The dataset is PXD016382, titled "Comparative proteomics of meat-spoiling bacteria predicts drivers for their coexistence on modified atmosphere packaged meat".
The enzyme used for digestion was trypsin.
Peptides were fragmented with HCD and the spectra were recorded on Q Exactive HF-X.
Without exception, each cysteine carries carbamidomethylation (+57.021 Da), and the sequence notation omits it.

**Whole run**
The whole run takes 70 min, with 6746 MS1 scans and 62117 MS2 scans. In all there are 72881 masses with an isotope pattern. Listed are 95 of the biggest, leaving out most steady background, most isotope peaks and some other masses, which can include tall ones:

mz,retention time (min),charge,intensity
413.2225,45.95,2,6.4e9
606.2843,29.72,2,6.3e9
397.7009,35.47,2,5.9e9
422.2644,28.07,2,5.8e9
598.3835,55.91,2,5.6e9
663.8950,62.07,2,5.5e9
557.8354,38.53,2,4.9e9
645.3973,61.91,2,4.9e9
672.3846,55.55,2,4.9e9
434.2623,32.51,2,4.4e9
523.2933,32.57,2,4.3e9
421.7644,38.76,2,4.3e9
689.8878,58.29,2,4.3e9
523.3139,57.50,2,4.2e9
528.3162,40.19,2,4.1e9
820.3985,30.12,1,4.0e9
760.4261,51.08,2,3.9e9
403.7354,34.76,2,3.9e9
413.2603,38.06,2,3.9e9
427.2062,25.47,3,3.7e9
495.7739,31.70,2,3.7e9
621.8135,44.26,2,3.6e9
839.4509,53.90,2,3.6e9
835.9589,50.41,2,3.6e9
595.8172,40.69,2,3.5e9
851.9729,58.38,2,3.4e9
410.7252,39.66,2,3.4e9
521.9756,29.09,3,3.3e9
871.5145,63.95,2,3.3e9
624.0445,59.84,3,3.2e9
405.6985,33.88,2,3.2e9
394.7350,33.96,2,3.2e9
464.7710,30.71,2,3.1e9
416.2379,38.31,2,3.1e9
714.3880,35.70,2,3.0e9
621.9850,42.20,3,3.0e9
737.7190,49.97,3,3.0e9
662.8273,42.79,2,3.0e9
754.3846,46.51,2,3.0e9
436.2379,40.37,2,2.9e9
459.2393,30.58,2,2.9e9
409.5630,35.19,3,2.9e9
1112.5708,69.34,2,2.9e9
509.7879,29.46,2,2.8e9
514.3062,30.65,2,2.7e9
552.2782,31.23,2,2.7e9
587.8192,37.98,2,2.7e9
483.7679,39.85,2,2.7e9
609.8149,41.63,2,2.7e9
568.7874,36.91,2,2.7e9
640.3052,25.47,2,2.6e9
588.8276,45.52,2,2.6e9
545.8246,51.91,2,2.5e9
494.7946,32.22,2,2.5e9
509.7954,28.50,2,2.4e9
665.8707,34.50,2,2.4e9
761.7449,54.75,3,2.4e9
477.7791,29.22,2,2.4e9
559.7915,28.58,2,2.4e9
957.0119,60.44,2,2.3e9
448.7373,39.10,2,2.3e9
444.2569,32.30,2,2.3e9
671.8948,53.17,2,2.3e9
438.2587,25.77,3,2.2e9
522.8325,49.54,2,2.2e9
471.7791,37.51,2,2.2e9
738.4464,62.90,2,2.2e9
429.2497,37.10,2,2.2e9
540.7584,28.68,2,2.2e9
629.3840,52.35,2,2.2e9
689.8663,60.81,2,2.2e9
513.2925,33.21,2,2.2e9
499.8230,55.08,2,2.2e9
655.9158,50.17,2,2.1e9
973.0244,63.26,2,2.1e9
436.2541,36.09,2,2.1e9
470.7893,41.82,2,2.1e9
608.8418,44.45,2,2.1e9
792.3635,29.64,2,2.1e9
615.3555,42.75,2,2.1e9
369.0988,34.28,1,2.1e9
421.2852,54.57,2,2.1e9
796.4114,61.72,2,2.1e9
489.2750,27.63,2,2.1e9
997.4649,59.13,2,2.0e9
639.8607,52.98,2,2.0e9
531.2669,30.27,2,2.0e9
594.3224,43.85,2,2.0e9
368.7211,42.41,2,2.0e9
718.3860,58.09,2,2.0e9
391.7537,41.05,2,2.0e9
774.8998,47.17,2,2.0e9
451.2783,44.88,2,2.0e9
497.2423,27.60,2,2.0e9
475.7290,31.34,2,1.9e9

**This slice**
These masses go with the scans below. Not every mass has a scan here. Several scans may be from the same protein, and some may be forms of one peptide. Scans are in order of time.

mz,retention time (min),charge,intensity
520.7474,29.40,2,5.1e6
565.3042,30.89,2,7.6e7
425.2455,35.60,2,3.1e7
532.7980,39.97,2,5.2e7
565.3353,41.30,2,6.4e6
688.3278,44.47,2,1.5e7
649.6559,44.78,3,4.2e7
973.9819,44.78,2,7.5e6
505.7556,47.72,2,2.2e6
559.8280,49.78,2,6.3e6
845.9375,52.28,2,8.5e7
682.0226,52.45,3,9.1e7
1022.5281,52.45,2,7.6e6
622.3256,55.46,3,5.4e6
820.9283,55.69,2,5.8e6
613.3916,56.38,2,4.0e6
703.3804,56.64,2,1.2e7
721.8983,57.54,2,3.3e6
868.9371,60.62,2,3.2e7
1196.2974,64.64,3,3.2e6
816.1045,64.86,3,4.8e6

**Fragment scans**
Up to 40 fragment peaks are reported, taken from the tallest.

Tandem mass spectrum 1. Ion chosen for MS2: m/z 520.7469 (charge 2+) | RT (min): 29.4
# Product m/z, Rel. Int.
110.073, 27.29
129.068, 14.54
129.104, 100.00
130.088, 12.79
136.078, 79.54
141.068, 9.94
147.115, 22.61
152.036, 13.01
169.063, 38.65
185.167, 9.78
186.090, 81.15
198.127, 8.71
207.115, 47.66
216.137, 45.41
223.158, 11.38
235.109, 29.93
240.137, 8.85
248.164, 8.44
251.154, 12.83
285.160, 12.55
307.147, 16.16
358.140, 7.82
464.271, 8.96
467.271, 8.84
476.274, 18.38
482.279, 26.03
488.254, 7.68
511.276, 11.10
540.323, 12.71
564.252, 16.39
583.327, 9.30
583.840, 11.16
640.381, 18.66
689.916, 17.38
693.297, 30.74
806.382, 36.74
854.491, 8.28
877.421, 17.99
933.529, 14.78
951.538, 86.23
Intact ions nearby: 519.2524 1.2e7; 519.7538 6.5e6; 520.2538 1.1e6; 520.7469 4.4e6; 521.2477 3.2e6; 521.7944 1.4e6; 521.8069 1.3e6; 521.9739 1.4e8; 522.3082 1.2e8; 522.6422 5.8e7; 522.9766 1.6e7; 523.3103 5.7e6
Call: YAIEEQCK (prob. 0.99)
Protein: Putative 2-succinyl-6-hydroxy-2,4-cyclohexadiene-1-carboxylate synthase (menH, A0A7Z8CZD5)
Identified fragments:
147.115  y1
307.147  y2
564.252  y4
693.297  y5
806.382  y6
877.421  y7
235.109  b2
129.104  y1-H2O
130.088  y1-NH3
207.115  a2
136.078  Imm-Y

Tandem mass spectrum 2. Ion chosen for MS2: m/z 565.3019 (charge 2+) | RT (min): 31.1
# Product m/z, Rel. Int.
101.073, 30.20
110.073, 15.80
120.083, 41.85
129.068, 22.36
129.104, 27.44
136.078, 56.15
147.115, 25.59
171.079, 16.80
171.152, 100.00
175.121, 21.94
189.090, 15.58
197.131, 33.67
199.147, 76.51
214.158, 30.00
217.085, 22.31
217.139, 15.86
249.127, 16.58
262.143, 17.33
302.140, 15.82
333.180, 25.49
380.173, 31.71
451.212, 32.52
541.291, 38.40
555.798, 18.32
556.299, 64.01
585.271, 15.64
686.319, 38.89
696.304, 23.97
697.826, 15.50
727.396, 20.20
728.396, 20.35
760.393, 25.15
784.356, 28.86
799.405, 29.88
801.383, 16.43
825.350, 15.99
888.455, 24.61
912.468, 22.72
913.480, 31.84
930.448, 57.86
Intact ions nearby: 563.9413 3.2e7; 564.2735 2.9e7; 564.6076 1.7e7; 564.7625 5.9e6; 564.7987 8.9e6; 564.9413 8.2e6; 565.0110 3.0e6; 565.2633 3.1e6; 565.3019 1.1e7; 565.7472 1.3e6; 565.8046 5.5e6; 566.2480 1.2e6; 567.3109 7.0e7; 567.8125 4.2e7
Call: QLQDQALADK (prob. 0.60); or QIQDQALADK (prob. 0.30)
I/L variants: identical fragment masses.
Protein: Putative 2-succinyl-6-hydroxy-2,4-cyclohexadiene-1-carboxylate synthase (menH, A0A7Z8CZD5)
Identified fragments under the best match:
147.115  y1
262.143  y2
333.180  y3
760.393  y7
888.455  y8
129.104  y1-H2O
101.073  a1
214.158  a2
556.299  p-H2O^2
Further peaks fit a co-eluting peptide: VVMLTGDHEK, 2+, precursor 564.79. Ions: b2 199.147, y5 585.271, y6 686.319, y7 799.405, y8 930.448

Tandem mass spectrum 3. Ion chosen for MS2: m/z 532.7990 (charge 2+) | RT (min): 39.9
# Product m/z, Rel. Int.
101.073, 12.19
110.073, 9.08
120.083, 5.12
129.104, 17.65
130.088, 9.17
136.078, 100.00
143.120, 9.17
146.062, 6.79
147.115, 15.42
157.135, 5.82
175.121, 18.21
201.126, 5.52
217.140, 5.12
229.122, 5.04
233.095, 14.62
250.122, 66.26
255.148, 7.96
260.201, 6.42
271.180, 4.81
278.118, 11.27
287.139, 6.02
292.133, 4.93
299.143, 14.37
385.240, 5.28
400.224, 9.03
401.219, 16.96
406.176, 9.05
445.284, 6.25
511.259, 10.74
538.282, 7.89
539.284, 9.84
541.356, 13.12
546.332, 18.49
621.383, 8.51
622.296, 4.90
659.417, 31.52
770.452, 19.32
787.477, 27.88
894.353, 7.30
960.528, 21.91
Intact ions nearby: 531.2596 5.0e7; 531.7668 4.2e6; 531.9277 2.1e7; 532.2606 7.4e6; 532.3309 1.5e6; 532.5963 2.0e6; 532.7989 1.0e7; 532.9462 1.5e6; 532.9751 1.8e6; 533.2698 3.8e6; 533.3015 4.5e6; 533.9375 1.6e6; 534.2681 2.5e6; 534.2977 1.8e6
Call: NYQLTNAIK (prob. 0.99)
Protein: D-alanine--D-alanyl carrier protein ligase (dltA, A0A7Z8G4I0)
Identified fragments:
147.115  y1
260.201  y2
445.284  y4
546.332  y5
659.417  y6
787.477  y7
278.118  b2
406.176  b3
129.104  y1-H2O
130.088  y1-NH3
770.452  y7-NH3
385.240  y7-H2O^2
250.122  a2
287.139  int TNA
292.133  int YQ
400.224  int LTNA
101.073  Imm-Q
136.078  Imm-Y

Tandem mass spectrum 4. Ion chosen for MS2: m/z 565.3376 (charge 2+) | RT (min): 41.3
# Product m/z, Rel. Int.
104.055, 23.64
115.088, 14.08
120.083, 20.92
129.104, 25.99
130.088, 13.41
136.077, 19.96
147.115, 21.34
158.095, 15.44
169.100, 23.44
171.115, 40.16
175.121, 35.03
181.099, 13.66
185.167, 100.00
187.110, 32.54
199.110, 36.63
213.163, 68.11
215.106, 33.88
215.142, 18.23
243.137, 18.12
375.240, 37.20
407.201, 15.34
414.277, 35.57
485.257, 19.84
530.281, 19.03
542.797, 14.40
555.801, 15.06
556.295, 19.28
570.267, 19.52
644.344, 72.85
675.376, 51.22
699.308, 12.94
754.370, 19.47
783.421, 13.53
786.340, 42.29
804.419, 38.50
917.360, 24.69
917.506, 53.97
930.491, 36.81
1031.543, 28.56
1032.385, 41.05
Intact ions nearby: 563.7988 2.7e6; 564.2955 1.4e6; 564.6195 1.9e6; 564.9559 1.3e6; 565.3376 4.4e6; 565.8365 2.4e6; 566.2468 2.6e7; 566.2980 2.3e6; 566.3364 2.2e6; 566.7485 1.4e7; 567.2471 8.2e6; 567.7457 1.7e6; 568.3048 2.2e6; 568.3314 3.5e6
Call: LVLESSSPGLK (prob. 0.99)
Protein: Putative 2-succinyl-6-hydroxy-2,4-cyclohexadiene-1-carboxylate synthase (menH, A0A7Z8CZD5)
Identified fragments:
147.115  y1
414.277  y4
675.376  y7
804.419  y8
917.506  y9
213.163  b2
129.104  y1-H2O
130.088  y1-NH3
185.167  a2
Further peaks fit a co-eluting peptide: VDMSEYMEK, 2+, precursor 566.25. Ions: b2 215.106, y3 407.201, y4 570.267, y5 699.308, y6 786.340

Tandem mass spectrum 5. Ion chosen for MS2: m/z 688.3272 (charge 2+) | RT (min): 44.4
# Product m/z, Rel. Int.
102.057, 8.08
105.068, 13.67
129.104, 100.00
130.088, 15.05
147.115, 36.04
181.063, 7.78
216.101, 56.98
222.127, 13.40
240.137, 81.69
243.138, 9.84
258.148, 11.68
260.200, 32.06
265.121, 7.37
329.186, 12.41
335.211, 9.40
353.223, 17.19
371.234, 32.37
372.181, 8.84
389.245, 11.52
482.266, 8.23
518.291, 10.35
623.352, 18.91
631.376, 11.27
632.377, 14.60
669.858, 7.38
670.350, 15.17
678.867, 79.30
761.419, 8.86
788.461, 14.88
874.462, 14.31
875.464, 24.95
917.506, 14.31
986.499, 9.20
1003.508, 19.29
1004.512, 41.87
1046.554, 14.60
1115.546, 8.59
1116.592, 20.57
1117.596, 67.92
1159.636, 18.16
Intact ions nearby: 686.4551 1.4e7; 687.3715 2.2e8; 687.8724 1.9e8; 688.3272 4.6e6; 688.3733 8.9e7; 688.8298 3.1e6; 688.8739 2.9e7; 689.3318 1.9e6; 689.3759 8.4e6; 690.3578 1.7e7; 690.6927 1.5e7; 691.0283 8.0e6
Call: YEGDQLFYQGR (prob. 0.60)
Protein: D-alanine--D-alanyl carrier protein ligase (dltA, A0A7Z8G4I0), if the peptide is right
Identified fragments:
265.121  a2

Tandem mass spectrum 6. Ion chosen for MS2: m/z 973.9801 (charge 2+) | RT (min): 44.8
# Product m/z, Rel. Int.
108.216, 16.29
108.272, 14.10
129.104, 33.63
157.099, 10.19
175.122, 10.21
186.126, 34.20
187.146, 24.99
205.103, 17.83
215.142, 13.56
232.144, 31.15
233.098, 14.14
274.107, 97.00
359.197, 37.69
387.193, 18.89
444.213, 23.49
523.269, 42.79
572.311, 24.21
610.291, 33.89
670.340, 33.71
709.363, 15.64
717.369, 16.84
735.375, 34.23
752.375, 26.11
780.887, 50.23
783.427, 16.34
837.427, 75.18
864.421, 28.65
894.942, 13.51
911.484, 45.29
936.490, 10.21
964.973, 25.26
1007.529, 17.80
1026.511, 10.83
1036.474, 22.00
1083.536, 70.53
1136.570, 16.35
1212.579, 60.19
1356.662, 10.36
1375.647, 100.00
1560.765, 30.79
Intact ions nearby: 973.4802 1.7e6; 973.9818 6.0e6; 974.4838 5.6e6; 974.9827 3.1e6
Call: TGDIGKYEGDQLFYQGR (prob. 0.99)
Protein: D-alanine--D-alanyl carrier protein ligase (dltA, A0A7Z8G4I0)
Identified fragments:
175.122  y1
232.144  y2
523.269  y4
670.340  y5
783.427  y6
911.484  y7
1026.511  y8
1083.536  y9
1212.579  y10
1375.647  y11
752.375  y12^2
1560.765  y13
780.887  y13^2
837.427  y14^2
894.942  y15^2
274.107  b3
387.193  b4
444.213  b5
572.311  b6
735.375  b7
864.421  b8
1036.474  b10
717.369  b7-H2O
359.197  a4
964.973  p-H2O^2
186.126  int GK
Further peaks fit a co-eluting peptide: TMENDGYEAVQVGYQDK, 2+, precursor 973.94. Ions: b2 233.098, y5 610.291, y6 709.363, y8 936.490, y9 1007.529, y10 1136.570, y12 1356.662

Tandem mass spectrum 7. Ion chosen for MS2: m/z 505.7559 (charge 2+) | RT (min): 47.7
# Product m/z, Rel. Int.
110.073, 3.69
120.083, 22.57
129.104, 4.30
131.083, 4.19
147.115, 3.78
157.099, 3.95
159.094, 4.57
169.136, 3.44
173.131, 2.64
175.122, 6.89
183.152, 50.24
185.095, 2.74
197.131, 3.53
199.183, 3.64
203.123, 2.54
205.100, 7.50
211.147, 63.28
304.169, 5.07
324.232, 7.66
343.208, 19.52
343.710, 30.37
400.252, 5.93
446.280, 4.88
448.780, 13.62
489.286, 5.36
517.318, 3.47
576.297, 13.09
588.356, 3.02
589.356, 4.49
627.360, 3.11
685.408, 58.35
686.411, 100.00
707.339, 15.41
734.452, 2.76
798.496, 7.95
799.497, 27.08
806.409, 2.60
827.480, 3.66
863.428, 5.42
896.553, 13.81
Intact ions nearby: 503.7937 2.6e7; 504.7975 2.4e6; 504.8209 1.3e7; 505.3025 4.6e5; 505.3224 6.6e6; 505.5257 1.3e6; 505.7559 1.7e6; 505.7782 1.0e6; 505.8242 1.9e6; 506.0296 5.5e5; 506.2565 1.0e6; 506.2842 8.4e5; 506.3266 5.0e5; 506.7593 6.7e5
Call: FGVMAGSWR (prob. 0.99)
Protein: tRNA epoxyqueuosine(34) reductase QueG (queG, A0A7Z8CY23)
Identified fragments:
175.122  y1
576.297  y5
707.339  y6
806.409  y7
863.428  y8
205.100  b2
304.169  b3
120.083  Imm-F
159.094  Imm-W
Further peaks fit a co-eluting peptide: LPLPVNVTR, 2+, precursor 504.82. Ions: b2 211.147, b3 324.232, y4 489.286, y5 588.356, y6 685.408, y7 798.496

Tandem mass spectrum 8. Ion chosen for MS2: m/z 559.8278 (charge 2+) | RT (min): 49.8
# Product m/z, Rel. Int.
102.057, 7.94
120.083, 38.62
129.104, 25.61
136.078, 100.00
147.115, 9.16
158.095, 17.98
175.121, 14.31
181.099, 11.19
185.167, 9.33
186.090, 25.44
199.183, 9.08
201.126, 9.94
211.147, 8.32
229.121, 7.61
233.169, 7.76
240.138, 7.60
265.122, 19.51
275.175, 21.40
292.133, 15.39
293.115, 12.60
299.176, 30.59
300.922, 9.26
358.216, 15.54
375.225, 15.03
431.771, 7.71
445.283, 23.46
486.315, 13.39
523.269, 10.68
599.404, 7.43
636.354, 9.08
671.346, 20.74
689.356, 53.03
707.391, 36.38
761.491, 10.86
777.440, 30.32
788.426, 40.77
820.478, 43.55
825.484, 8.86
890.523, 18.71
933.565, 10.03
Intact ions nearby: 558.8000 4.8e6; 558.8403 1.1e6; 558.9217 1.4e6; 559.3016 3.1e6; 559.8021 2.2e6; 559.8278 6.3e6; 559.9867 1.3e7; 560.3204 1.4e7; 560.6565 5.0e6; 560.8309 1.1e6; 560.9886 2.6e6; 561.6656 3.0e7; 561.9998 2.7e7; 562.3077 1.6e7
Call: NAIIALANYR (prob. 0.99)
Protein: tRNA epoxyqueuosine(34) reductase QueG (queG, A0A7Z8CY23)
Identified fragments:
175.121  y1
523.269  y4
636.354  y5
707.391  y6
820.478  y7
933.565  y8
186.090  b2
299.176  b3
158.095  a2
136.078  Imm-Y

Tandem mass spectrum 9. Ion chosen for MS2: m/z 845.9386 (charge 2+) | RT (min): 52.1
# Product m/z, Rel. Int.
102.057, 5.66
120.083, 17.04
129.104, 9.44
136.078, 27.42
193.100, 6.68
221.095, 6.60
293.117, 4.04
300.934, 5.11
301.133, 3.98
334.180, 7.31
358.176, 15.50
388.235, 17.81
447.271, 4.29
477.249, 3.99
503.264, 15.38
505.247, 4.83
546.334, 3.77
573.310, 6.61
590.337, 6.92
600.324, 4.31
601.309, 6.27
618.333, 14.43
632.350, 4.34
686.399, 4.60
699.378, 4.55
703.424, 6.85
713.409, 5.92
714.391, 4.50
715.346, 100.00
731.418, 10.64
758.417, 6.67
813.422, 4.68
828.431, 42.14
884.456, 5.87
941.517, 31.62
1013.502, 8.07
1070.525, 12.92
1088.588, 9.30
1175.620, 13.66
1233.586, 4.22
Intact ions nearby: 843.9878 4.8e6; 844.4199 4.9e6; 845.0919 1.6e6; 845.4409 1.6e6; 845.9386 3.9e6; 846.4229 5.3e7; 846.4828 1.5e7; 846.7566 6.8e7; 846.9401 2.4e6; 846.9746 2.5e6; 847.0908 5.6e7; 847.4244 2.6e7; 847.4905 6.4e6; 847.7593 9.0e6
Call: no confident match

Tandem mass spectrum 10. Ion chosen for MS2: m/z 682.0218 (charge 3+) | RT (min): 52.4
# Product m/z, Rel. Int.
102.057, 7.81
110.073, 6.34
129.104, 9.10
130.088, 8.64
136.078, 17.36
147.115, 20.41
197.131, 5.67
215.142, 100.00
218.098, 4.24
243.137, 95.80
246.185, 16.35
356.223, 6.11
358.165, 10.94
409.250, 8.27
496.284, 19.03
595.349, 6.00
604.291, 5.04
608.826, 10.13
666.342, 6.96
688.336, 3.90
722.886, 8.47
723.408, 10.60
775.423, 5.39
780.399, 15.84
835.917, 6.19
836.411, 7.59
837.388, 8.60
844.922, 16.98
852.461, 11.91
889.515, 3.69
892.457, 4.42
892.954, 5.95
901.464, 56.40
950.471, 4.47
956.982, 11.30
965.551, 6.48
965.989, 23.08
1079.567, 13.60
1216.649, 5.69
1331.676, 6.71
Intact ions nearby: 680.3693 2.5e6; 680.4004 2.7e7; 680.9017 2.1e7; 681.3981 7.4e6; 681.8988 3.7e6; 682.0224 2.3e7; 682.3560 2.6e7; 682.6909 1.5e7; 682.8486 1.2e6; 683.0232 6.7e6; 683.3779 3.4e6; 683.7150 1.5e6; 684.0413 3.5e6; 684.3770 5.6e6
Call: IELEDIDHNIEQVSYVK (prob. 0.99)
Protein: D-alanine--D-alanyl carrier protein ligase (dltA, A0A7Z8G4I0)
Identified fragments:
147.115  y1
246.185  y2
409.250  y3
496.284  y4
595.349  y5
723.408  y6
852.461  y7
965.551  y8
1216.649  y10
608.826  y10^2
1331.676  y11
666.342  y11^2
722.886  y12^2
780.399  y13^2
844.922  y14^2
901.464  y15^2
965.989  y16^2
243.137  b2
356.223  b3
129.104  y1-H2O
130.088  y1-NH3
835.917  y14-H2O^2
836.411  y14-NH3^2
892.457  y15-H2O^2
892.954  y15-NH3^2
956.982  y16-H2O^2
215.142  a2
358.165  int LED
102.057  Imm-E
110.073  Imm-H
136.078  Imm-Y

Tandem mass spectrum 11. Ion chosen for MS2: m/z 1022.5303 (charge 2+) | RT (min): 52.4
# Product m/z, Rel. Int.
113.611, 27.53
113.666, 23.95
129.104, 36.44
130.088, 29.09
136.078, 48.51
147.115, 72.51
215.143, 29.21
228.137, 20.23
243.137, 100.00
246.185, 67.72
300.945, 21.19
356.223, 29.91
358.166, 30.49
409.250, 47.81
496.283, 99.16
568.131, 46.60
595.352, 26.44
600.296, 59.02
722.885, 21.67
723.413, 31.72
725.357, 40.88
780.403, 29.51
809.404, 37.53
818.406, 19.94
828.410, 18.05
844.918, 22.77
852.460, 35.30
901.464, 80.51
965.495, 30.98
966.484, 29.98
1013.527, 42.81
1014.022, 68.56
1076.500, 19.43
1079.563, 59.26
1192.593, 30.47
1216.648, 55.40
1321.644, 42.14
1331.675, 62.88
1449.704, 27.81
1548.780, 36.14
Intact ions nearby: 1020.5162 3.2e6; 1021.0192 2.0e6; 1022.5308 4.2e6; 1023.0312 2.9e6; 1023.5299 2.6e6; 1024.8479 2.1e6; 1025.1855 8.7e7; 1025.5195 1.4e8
Same neutral mass as scan 10, at another charge and at about the same time. The peaks in common include that scan's y6, y7, y10, y11, y12^2, y13^2, y14^2 and y15^2.
Call: IELEDIDHNIEQVSYVK (prob. 0.99)
Protein: D-alanine--D-alanyl carrier protein ligase (dltA, A0A7Z8G4I0)
Identified fragments:
147.115  y1
246.185  y2
409.250  y3
496.283  y4
595.352  y5
723.413  y6
852.460  y7
1216.648  y10
1331.675  y11
722.885  y12^2
780.403  y13^2
844.918  y14^2
901.464  y15^2
243.137  b2
356.223  b3
600.296  b5
828.410  b7
1192.593  b10
1321.644  b11
1449.704  b12
725.357  b12^2
1548.780  b13
818.406  b14^2
129.104  y1-H2O
130.088  y1-NH3
809.404  b14-H2O^2
215.143  a2
1013.527  p-H2O^2
1014.022  p-NH3^2
228.137  int NI
358.166  int LED
136.078  Imm-Y

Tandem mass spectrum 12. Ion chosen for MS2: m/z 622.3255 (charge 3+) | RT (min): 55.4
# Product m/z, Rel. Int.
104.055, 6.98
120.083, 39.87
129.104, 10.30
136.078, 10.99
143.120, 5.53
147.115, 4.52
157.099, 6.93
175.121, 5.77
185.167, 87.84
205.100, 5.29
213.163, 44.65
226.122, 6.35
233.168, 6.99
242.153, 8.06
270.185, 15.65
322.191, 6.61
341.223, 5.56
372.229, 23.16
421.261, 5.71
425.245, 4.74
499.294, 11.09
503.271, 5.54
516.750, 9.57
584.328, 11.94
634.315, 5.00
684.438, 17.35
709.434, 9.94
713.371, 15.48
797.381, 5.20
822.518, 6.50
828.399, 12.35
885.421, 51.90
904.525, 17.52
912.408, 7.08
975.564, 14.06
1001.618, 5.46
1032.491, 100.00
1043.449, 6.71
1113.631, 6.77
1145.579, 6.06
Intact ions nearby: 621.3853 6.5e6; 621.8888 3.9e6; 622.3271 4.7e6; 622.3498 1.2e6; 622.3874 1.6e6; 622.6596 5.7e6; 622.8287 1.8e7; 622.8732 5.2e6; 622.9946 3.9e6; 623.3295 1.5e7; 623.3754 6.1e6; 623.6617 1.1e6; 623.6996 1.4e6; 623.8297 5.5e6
Call: KELQPLIMDYMMPQK (prob. 0.99)
Protein: D-alanine--D-alanyl carrier protein ligase (dltA, A0A7Z8G4I0)
Identified fragments:
147.115  y1
372.229  y3
503.271  y4
634.315  y5
797.381  y6
912.408  y7
1043.449  y8
499.294  b4
709.434  b6
822.518  b7
129.104  y1-H2O
104.055  Imm-M
136.078  Imm-Y

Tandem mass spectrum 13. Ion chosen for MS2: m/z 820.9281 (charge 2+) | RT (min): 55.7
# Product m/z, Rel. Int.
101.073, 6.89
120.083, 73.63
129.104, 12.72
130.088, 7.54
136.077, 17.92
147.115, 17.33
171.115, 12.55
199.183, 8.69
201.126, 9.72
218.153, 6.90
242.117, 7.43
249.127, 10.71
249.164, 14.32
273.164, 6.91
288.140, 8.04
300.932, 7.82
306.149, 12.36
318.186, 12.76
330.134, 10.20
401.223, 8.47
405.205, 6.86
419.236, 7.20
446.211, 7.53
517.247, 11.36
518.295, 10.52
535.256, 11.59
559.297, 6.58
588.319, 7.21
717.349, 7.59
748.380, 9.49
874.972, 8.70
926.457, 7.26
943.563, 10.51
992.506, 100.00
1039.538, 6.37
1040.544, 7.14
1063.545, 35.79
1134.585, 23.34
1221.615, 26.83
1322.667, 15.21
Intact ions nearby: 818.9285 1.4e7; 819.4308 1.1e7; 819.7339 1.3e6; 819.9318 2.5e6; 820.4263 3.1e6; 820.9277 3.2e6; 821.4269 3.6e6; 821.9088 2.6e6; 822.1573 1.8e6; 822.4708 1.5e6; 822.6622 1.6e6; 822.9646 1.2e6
Call: IGFTSAAPFTELEEK with an M+1 precursor (prob. 0.99)
Protein: tRNA epoxyqueuosine(34) reductase QueG (queG, A0A7Z8CY23)
Identified fragments:
147.115  y1
405.205  y3
748.380  y6
992.506  y8
1063.545  y9
1134.585  y10
1221.615  y11
1322.667  y12
171.115  b2
318.186  b3
419.236  b4
129.104  y1-H2O
130.088  y1-NH3
401.223  b4-H2O
559.297  b6-H2O
249.127  int FT
288.140  int GFT-H2O
306.149  int GFT
120.083  Imm-F

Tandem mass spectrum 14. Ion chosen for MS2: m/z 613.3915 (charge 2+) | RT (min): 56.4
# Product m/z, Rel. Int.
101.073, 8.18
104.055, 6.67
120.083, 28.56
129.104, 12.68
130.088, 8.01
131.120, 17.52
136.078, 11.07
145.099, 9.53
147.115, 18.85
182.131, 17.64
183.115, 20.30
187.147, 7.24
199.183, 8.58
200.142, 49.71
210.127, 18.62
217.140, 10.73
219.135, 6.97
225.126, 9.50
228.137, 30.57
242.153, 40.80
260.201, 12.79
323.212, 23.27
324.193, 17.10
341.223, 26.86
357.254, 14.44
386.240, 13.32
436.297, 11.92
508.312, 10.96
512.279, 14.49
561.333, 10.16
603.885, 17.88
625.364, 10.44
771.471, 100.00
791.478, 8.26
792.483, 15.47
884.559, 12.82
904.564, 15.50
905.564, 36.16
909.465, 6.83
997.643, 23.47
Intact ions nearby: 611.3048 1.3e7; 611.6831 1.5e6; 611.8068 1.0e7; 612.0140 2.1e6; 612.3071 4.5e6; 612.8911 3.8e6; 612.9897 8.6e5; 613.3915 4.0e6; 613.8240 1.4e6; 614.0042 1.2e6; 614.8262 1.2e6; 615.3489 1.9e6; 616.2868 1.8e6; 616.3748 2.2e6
Call: QVLIPLTAELK with an M+1 precursor (prob. 0.99)
Protein: histidine kinase (CKN69_10155, A0A7Z8CX84)
Identified fragments:
147.115  y1
260.201  y2
561.333  y5
771.471  y7
386.240  y7^2
884.559  y8
997.643  y9
228.137  b2
341.223  b3
129.104  y1-H2O
130.088  y1-NH3
210.127  b2-H2O
323.212  b3-H2O
324.193  b3-NH3
436.297  b4-H2O
101.073  a1
200.142  a2
603.885  p-H2O^2
512.279  int PLTAE
625.364  int PLTAEL

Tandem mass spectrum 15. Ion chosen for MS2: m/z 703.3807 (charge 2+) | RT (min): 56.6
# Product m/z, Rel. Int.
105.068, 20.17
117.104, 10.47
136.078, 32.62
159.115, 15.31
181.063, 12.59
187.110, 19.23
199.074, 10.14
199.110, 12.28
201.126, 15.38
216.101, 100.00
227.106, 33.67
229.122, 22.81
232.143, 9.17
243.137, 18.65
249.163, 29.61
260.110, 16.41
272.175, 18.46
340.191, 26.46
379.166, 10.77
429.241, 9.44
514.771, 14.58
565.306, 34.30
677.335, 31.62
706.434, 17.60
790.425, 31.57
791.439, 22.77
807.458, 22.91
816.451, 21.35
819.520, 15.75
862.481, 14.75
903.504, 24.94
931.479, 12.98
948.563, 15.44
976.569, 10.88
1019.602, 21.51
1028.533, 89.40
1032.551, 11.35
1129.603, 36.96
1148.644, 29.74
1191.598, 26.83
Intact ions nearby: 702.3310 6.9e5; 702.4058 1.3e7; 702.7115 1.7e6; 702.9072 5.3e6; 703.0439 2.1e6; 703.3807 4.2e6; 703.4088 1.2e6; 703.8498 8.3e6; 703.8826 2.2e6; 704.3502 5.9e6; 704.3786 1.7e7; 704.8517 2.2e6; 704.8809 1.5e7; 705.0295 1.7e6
Call: IYPELIFEEPR (prob. 0.99)
Protein: tRNA epoxyqueuosine(34) reductase QueG (queG, A0A7Z8CY23)
Identified fragments:
272.175  y2
677.335  y5
790.425  y6
903.504  y7
1032.551  y8
1129.603  y9
565.306  y9^2
249.163  a2
340.191  int PEL
136.078  Imm-Y
Further peaks fit a co-eluting peptide: SQYPDAFLFYR, 2+, precursor 703.85. Ions: b2 216.101, b3 379.166, y6 816.451, y7 931.479, y8 1028.533, y9 1191.598

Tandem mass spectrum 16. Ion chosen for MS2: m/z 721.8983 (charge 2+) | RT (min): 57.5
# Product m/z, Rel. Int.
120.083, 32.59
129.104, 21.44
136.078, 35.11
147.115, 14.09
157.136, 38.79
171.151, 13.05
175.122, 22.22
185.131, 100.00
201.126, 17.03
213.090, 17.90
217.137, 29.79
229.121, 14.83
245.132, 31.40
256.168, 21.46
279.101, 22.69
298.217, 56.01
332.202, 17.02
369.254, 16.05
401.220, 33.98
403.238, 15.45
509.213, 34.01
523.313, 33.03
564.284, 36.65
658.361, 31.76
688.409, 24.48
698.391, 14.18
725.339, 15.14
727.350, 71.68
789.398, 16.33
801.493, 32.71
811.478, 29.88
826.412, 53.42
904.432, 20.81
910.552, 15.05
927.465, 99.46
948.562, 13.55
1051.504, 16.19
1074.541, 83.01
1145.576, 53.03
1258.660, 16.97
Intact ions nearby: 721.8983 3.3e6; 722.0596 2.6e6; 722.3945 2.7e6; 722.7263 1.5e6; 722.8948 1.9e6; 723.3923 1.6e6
Call: LALAFTVYYPER (prob. 0.99)
Protein: Putative 2-succinyl-6-hydroxy-2,4-cyclohexadiene-1-carboxylate synthase (menH, A0A7Z8CZD5)
Identified fragments:
175.122  y1
401.220  y3
564.284  y4
727.350  y5
826.412  y6
927.465  y7
1074.541  y8
1145.576  y9
1258.660  y10
185.131  b2
298.217  b3
369.254  b4
157.136  a2
201.126  int TV
256.168  int ALA
332.202  int LAF
403.238  int ALAF
120.083  Imm-F
136.078  Imm-Y
Further peaks fit a co-eluting peptide: YDLFDMPISGER, 2+, precursor 721.85. Ions: b2 279.101, y6 658.361, y7 789.398, y8 904.432, y9 1051.504

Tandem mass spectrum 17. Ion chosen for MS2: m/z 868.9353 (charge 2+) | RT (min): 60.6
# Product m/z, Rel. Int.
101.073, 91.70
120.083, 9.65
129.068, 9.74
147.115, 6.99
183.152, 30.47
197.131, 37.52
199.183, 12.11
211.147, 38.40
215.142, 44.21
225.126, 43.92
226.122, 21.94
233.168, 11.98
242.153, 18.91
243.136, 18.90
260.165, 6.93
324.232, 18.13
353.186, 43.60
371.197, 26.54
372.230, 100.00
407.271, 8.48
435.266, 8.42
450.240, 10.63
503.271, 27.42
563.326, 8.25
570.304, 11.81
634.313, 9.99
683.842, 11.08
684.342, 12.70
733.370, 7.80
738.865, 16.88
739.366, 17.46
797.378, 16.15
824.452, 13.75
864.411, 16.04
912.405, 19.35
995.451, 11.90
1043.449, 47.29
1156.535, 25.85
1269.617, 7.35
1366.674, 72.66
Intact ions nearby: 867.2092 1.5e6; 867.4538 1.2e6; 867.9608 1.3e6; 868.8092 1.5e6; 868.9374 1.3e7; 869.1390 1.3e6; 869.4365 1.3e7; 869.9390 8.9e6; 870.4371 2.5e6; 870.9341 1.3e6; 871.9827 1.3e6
Relative to scan 12, this peptide measures about 128.10 Da lighter. The peaks in common include that scan's y1, y3, y4, y5, y6, y7 and y8. Moved by the same mass: scan 12's b4 to 371.197 (b3 here).
Call: ELQPLIMDYMMPQK (prob. 0.99)
Protein: D-alanine--D-alanyl carrier protein ligase (dltA, A0A7Z8G4I0)
Identified fragments:
147.115  y1
372.230  y3
503.271  y4
634.313  y5
797.378  y6
912.405  y7
1043.449  y8
1156.535  y9
1269.617  y10
1366.674  y11
683.842  y11^2
243.136  b2
371.197  b3
738.865  y12-H2O^2
225.126  b2-H2O
353.186  b3-H2O
450.240  b4-H2O
563.326  b5-H2O
215.142  a2
183.152  int PL-CO
211.147  int PL
226.122  int QP
242.153  int LQ
324.232  int PLI
570.304  int PLIMD
733.370  int PLIMDY
101.073  Imm-Q
684.342  y11^2 isotope
739.366  y12-H2O^2 isotope

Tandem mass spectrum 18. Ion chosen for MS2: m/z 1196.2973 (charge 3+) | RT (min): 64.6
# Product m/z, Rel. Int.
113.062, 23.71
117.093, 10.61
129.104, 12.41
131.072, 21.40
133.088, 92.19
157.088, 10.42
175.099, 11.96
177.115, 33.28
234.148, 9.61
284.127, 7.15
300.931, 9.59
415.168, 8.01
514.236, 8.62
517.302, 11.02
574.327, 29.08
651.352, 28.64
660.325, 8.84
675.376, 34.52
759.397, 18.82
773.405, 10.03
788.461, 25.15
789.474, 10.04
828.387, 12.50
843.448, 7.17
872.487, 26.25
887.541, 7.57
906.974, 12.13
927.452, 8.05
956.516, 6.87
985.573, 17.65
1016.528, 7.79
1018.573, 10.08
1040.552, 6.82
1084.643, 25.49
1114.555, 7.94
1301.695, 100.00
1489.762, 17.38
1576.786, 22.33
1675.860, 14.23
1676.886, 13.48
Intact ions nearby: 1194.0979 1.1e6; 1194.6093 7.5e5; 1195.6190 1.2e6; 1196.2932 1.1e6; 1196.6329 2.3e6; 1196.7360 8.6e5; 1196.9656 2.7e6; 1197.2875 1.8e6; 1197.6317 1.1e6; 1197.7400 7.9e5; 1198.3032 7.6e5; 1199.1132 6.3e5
Call: VKSDTEVILVDEELNQVVSGMPGEMVITGPSVSK (prob. 0.90)
Protein: D-alanine--D-alanyl carrier protein ligase (dltA, A0A7Z8G4I0)
Identified fragments:
234.148  y2
517.302  y5
574.327  y6
675.376  y7
788.461  y8
887.541  y9
1018.573  y10
1301.695  y13
651.352  y13^2
1489.762  y15
1576.786  y16
1675.860  y17
660.325  b6
759.397  b7
872.487  b8
985.573  b9
1084.643  b10
906.974  b16^2
956.516  b17^2
129.104  y1-H2O
1040.552  b19-H2O^2
284.127  int PGE
415.168  int MPGE
514.236  int PGEMV

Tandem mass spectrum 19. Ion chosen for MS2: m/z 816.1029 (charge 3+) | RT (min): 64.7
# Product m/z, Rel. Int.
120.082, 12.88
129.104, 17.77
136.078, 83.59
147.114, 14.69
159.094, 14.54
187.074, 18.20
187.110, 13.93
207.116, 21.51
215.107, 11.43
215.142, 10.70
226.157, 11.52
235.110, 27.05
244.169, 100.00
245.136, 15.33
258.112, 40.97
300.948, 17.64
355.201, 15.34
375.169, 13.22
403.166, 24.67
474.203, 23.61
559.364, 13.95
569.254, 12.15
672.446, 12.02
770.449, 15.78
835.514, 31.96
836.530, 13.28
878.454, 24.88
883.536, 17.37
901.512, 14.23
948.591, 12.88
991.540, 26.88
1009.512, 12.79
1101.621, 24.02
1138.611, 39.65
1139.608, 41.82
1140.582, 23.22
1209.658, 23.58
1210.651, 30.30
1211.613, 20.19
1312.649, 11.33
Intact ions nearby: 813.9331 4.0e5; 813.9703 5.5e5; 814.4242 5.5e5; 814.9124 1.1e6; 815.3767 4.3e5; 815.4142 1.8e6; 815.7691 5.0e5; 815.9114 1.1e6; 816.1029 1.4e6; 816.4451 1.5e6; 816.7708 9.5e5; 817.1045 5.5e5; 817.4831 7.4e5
Call: YAIEEQCKDLAELLDQLGIPK (prob. 0.90)
Protein: Putative 2-succinyl-6-hydroxy-2,4-cyclohexadiene-1-carboxylate synthase (menH, A0A7Z8CZD5)
Identified fragments:
147.114  y1
244.169  y2
770.449  y7
883.536  y8
235.110  b2
569.254  b9^2
129.104  y1-H2O
226.157  y2-H2O
207.116  a2
136.078  Imm-Y

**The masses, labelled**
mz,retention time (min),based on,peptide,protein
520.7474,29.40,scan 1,YAIEEQCK,menH
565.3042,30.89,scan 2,QLQDQALADK (I or L uncertain),menH
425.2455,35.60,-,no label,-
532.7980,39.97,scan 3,NYQLTNAIK,dltA
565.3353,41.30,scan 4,LVLESSSPGLK,menH
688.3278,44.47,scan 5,YEGDQLFYQGR (uncertain),"dltA, if the peptide is right"
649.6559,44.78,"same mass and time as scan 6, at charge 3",TGDIGKYEGDQLFYQGR,dltA
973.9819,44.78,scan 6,TGDIGKYEGDQLFYQGR,dltA
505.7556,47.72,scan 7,FGVMAGSWR,queG
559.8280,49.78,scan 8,NAIIALANYR,queG
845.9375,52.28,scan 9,no label,-
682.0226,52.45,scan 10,IELEDIDHNIEQVSYVK,dltA
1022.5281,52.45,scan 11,IELEDIDHNIEQVSYVK,dltA
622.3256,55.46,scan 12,KELQPLIMDYMMPQK,dltA
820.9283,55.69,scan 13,IGFTSAAPFTELEEK with an M+1 precursor,queG
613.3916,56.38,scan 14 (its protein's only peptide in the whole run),QVLIPLTAELK with an M+1 precursor,histidine kinase (A0A7Z8CX84) (rests on one peptide)
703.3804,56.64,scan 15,IYPELIFEEPR,queG
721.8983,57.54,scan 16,LALAFTVYYPER,menH
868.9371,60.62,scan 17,ELQPLIMDYMMPQK,dltA
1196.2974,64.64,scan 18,VKSDTEVILVDEELNQVVSGMPGEMVITGPSVSK,dltA
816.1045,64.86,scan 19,YAIEEQCKDLAELLDQLGIPK,menH

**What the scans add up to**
- Scans 1, 2, 4, 16 and 19: 5 peptides of Putative 2-succinyl-6-hydroxy-2,4-cyclohexadiene-1-carboxylate synthase (menH, A0A7Z8CZD5). These scans cover residues 70-90, 102-113, 117-127 and 136-145 of its 272 residues.
- Scans 3, 6, 10, 11, 12, 17 and 18: 6 peptides of D-alanine--D-alanyl carrier protein ligase (dltA, A0A7Z8G4I0). These scans cover residues 328-361, 385-401, 413-429 and 459-482 of its 508 residues. Scan 5 may belong here too.
- Scans 7, 8, 13 and 15: 4 peptides of tRNA epoxyqueuosine(34) reductase QueG (queG, A0A7Z8CY23). These scans cover residues 31-45, 67-77, 296-304 and 312-321 of its 389 residues.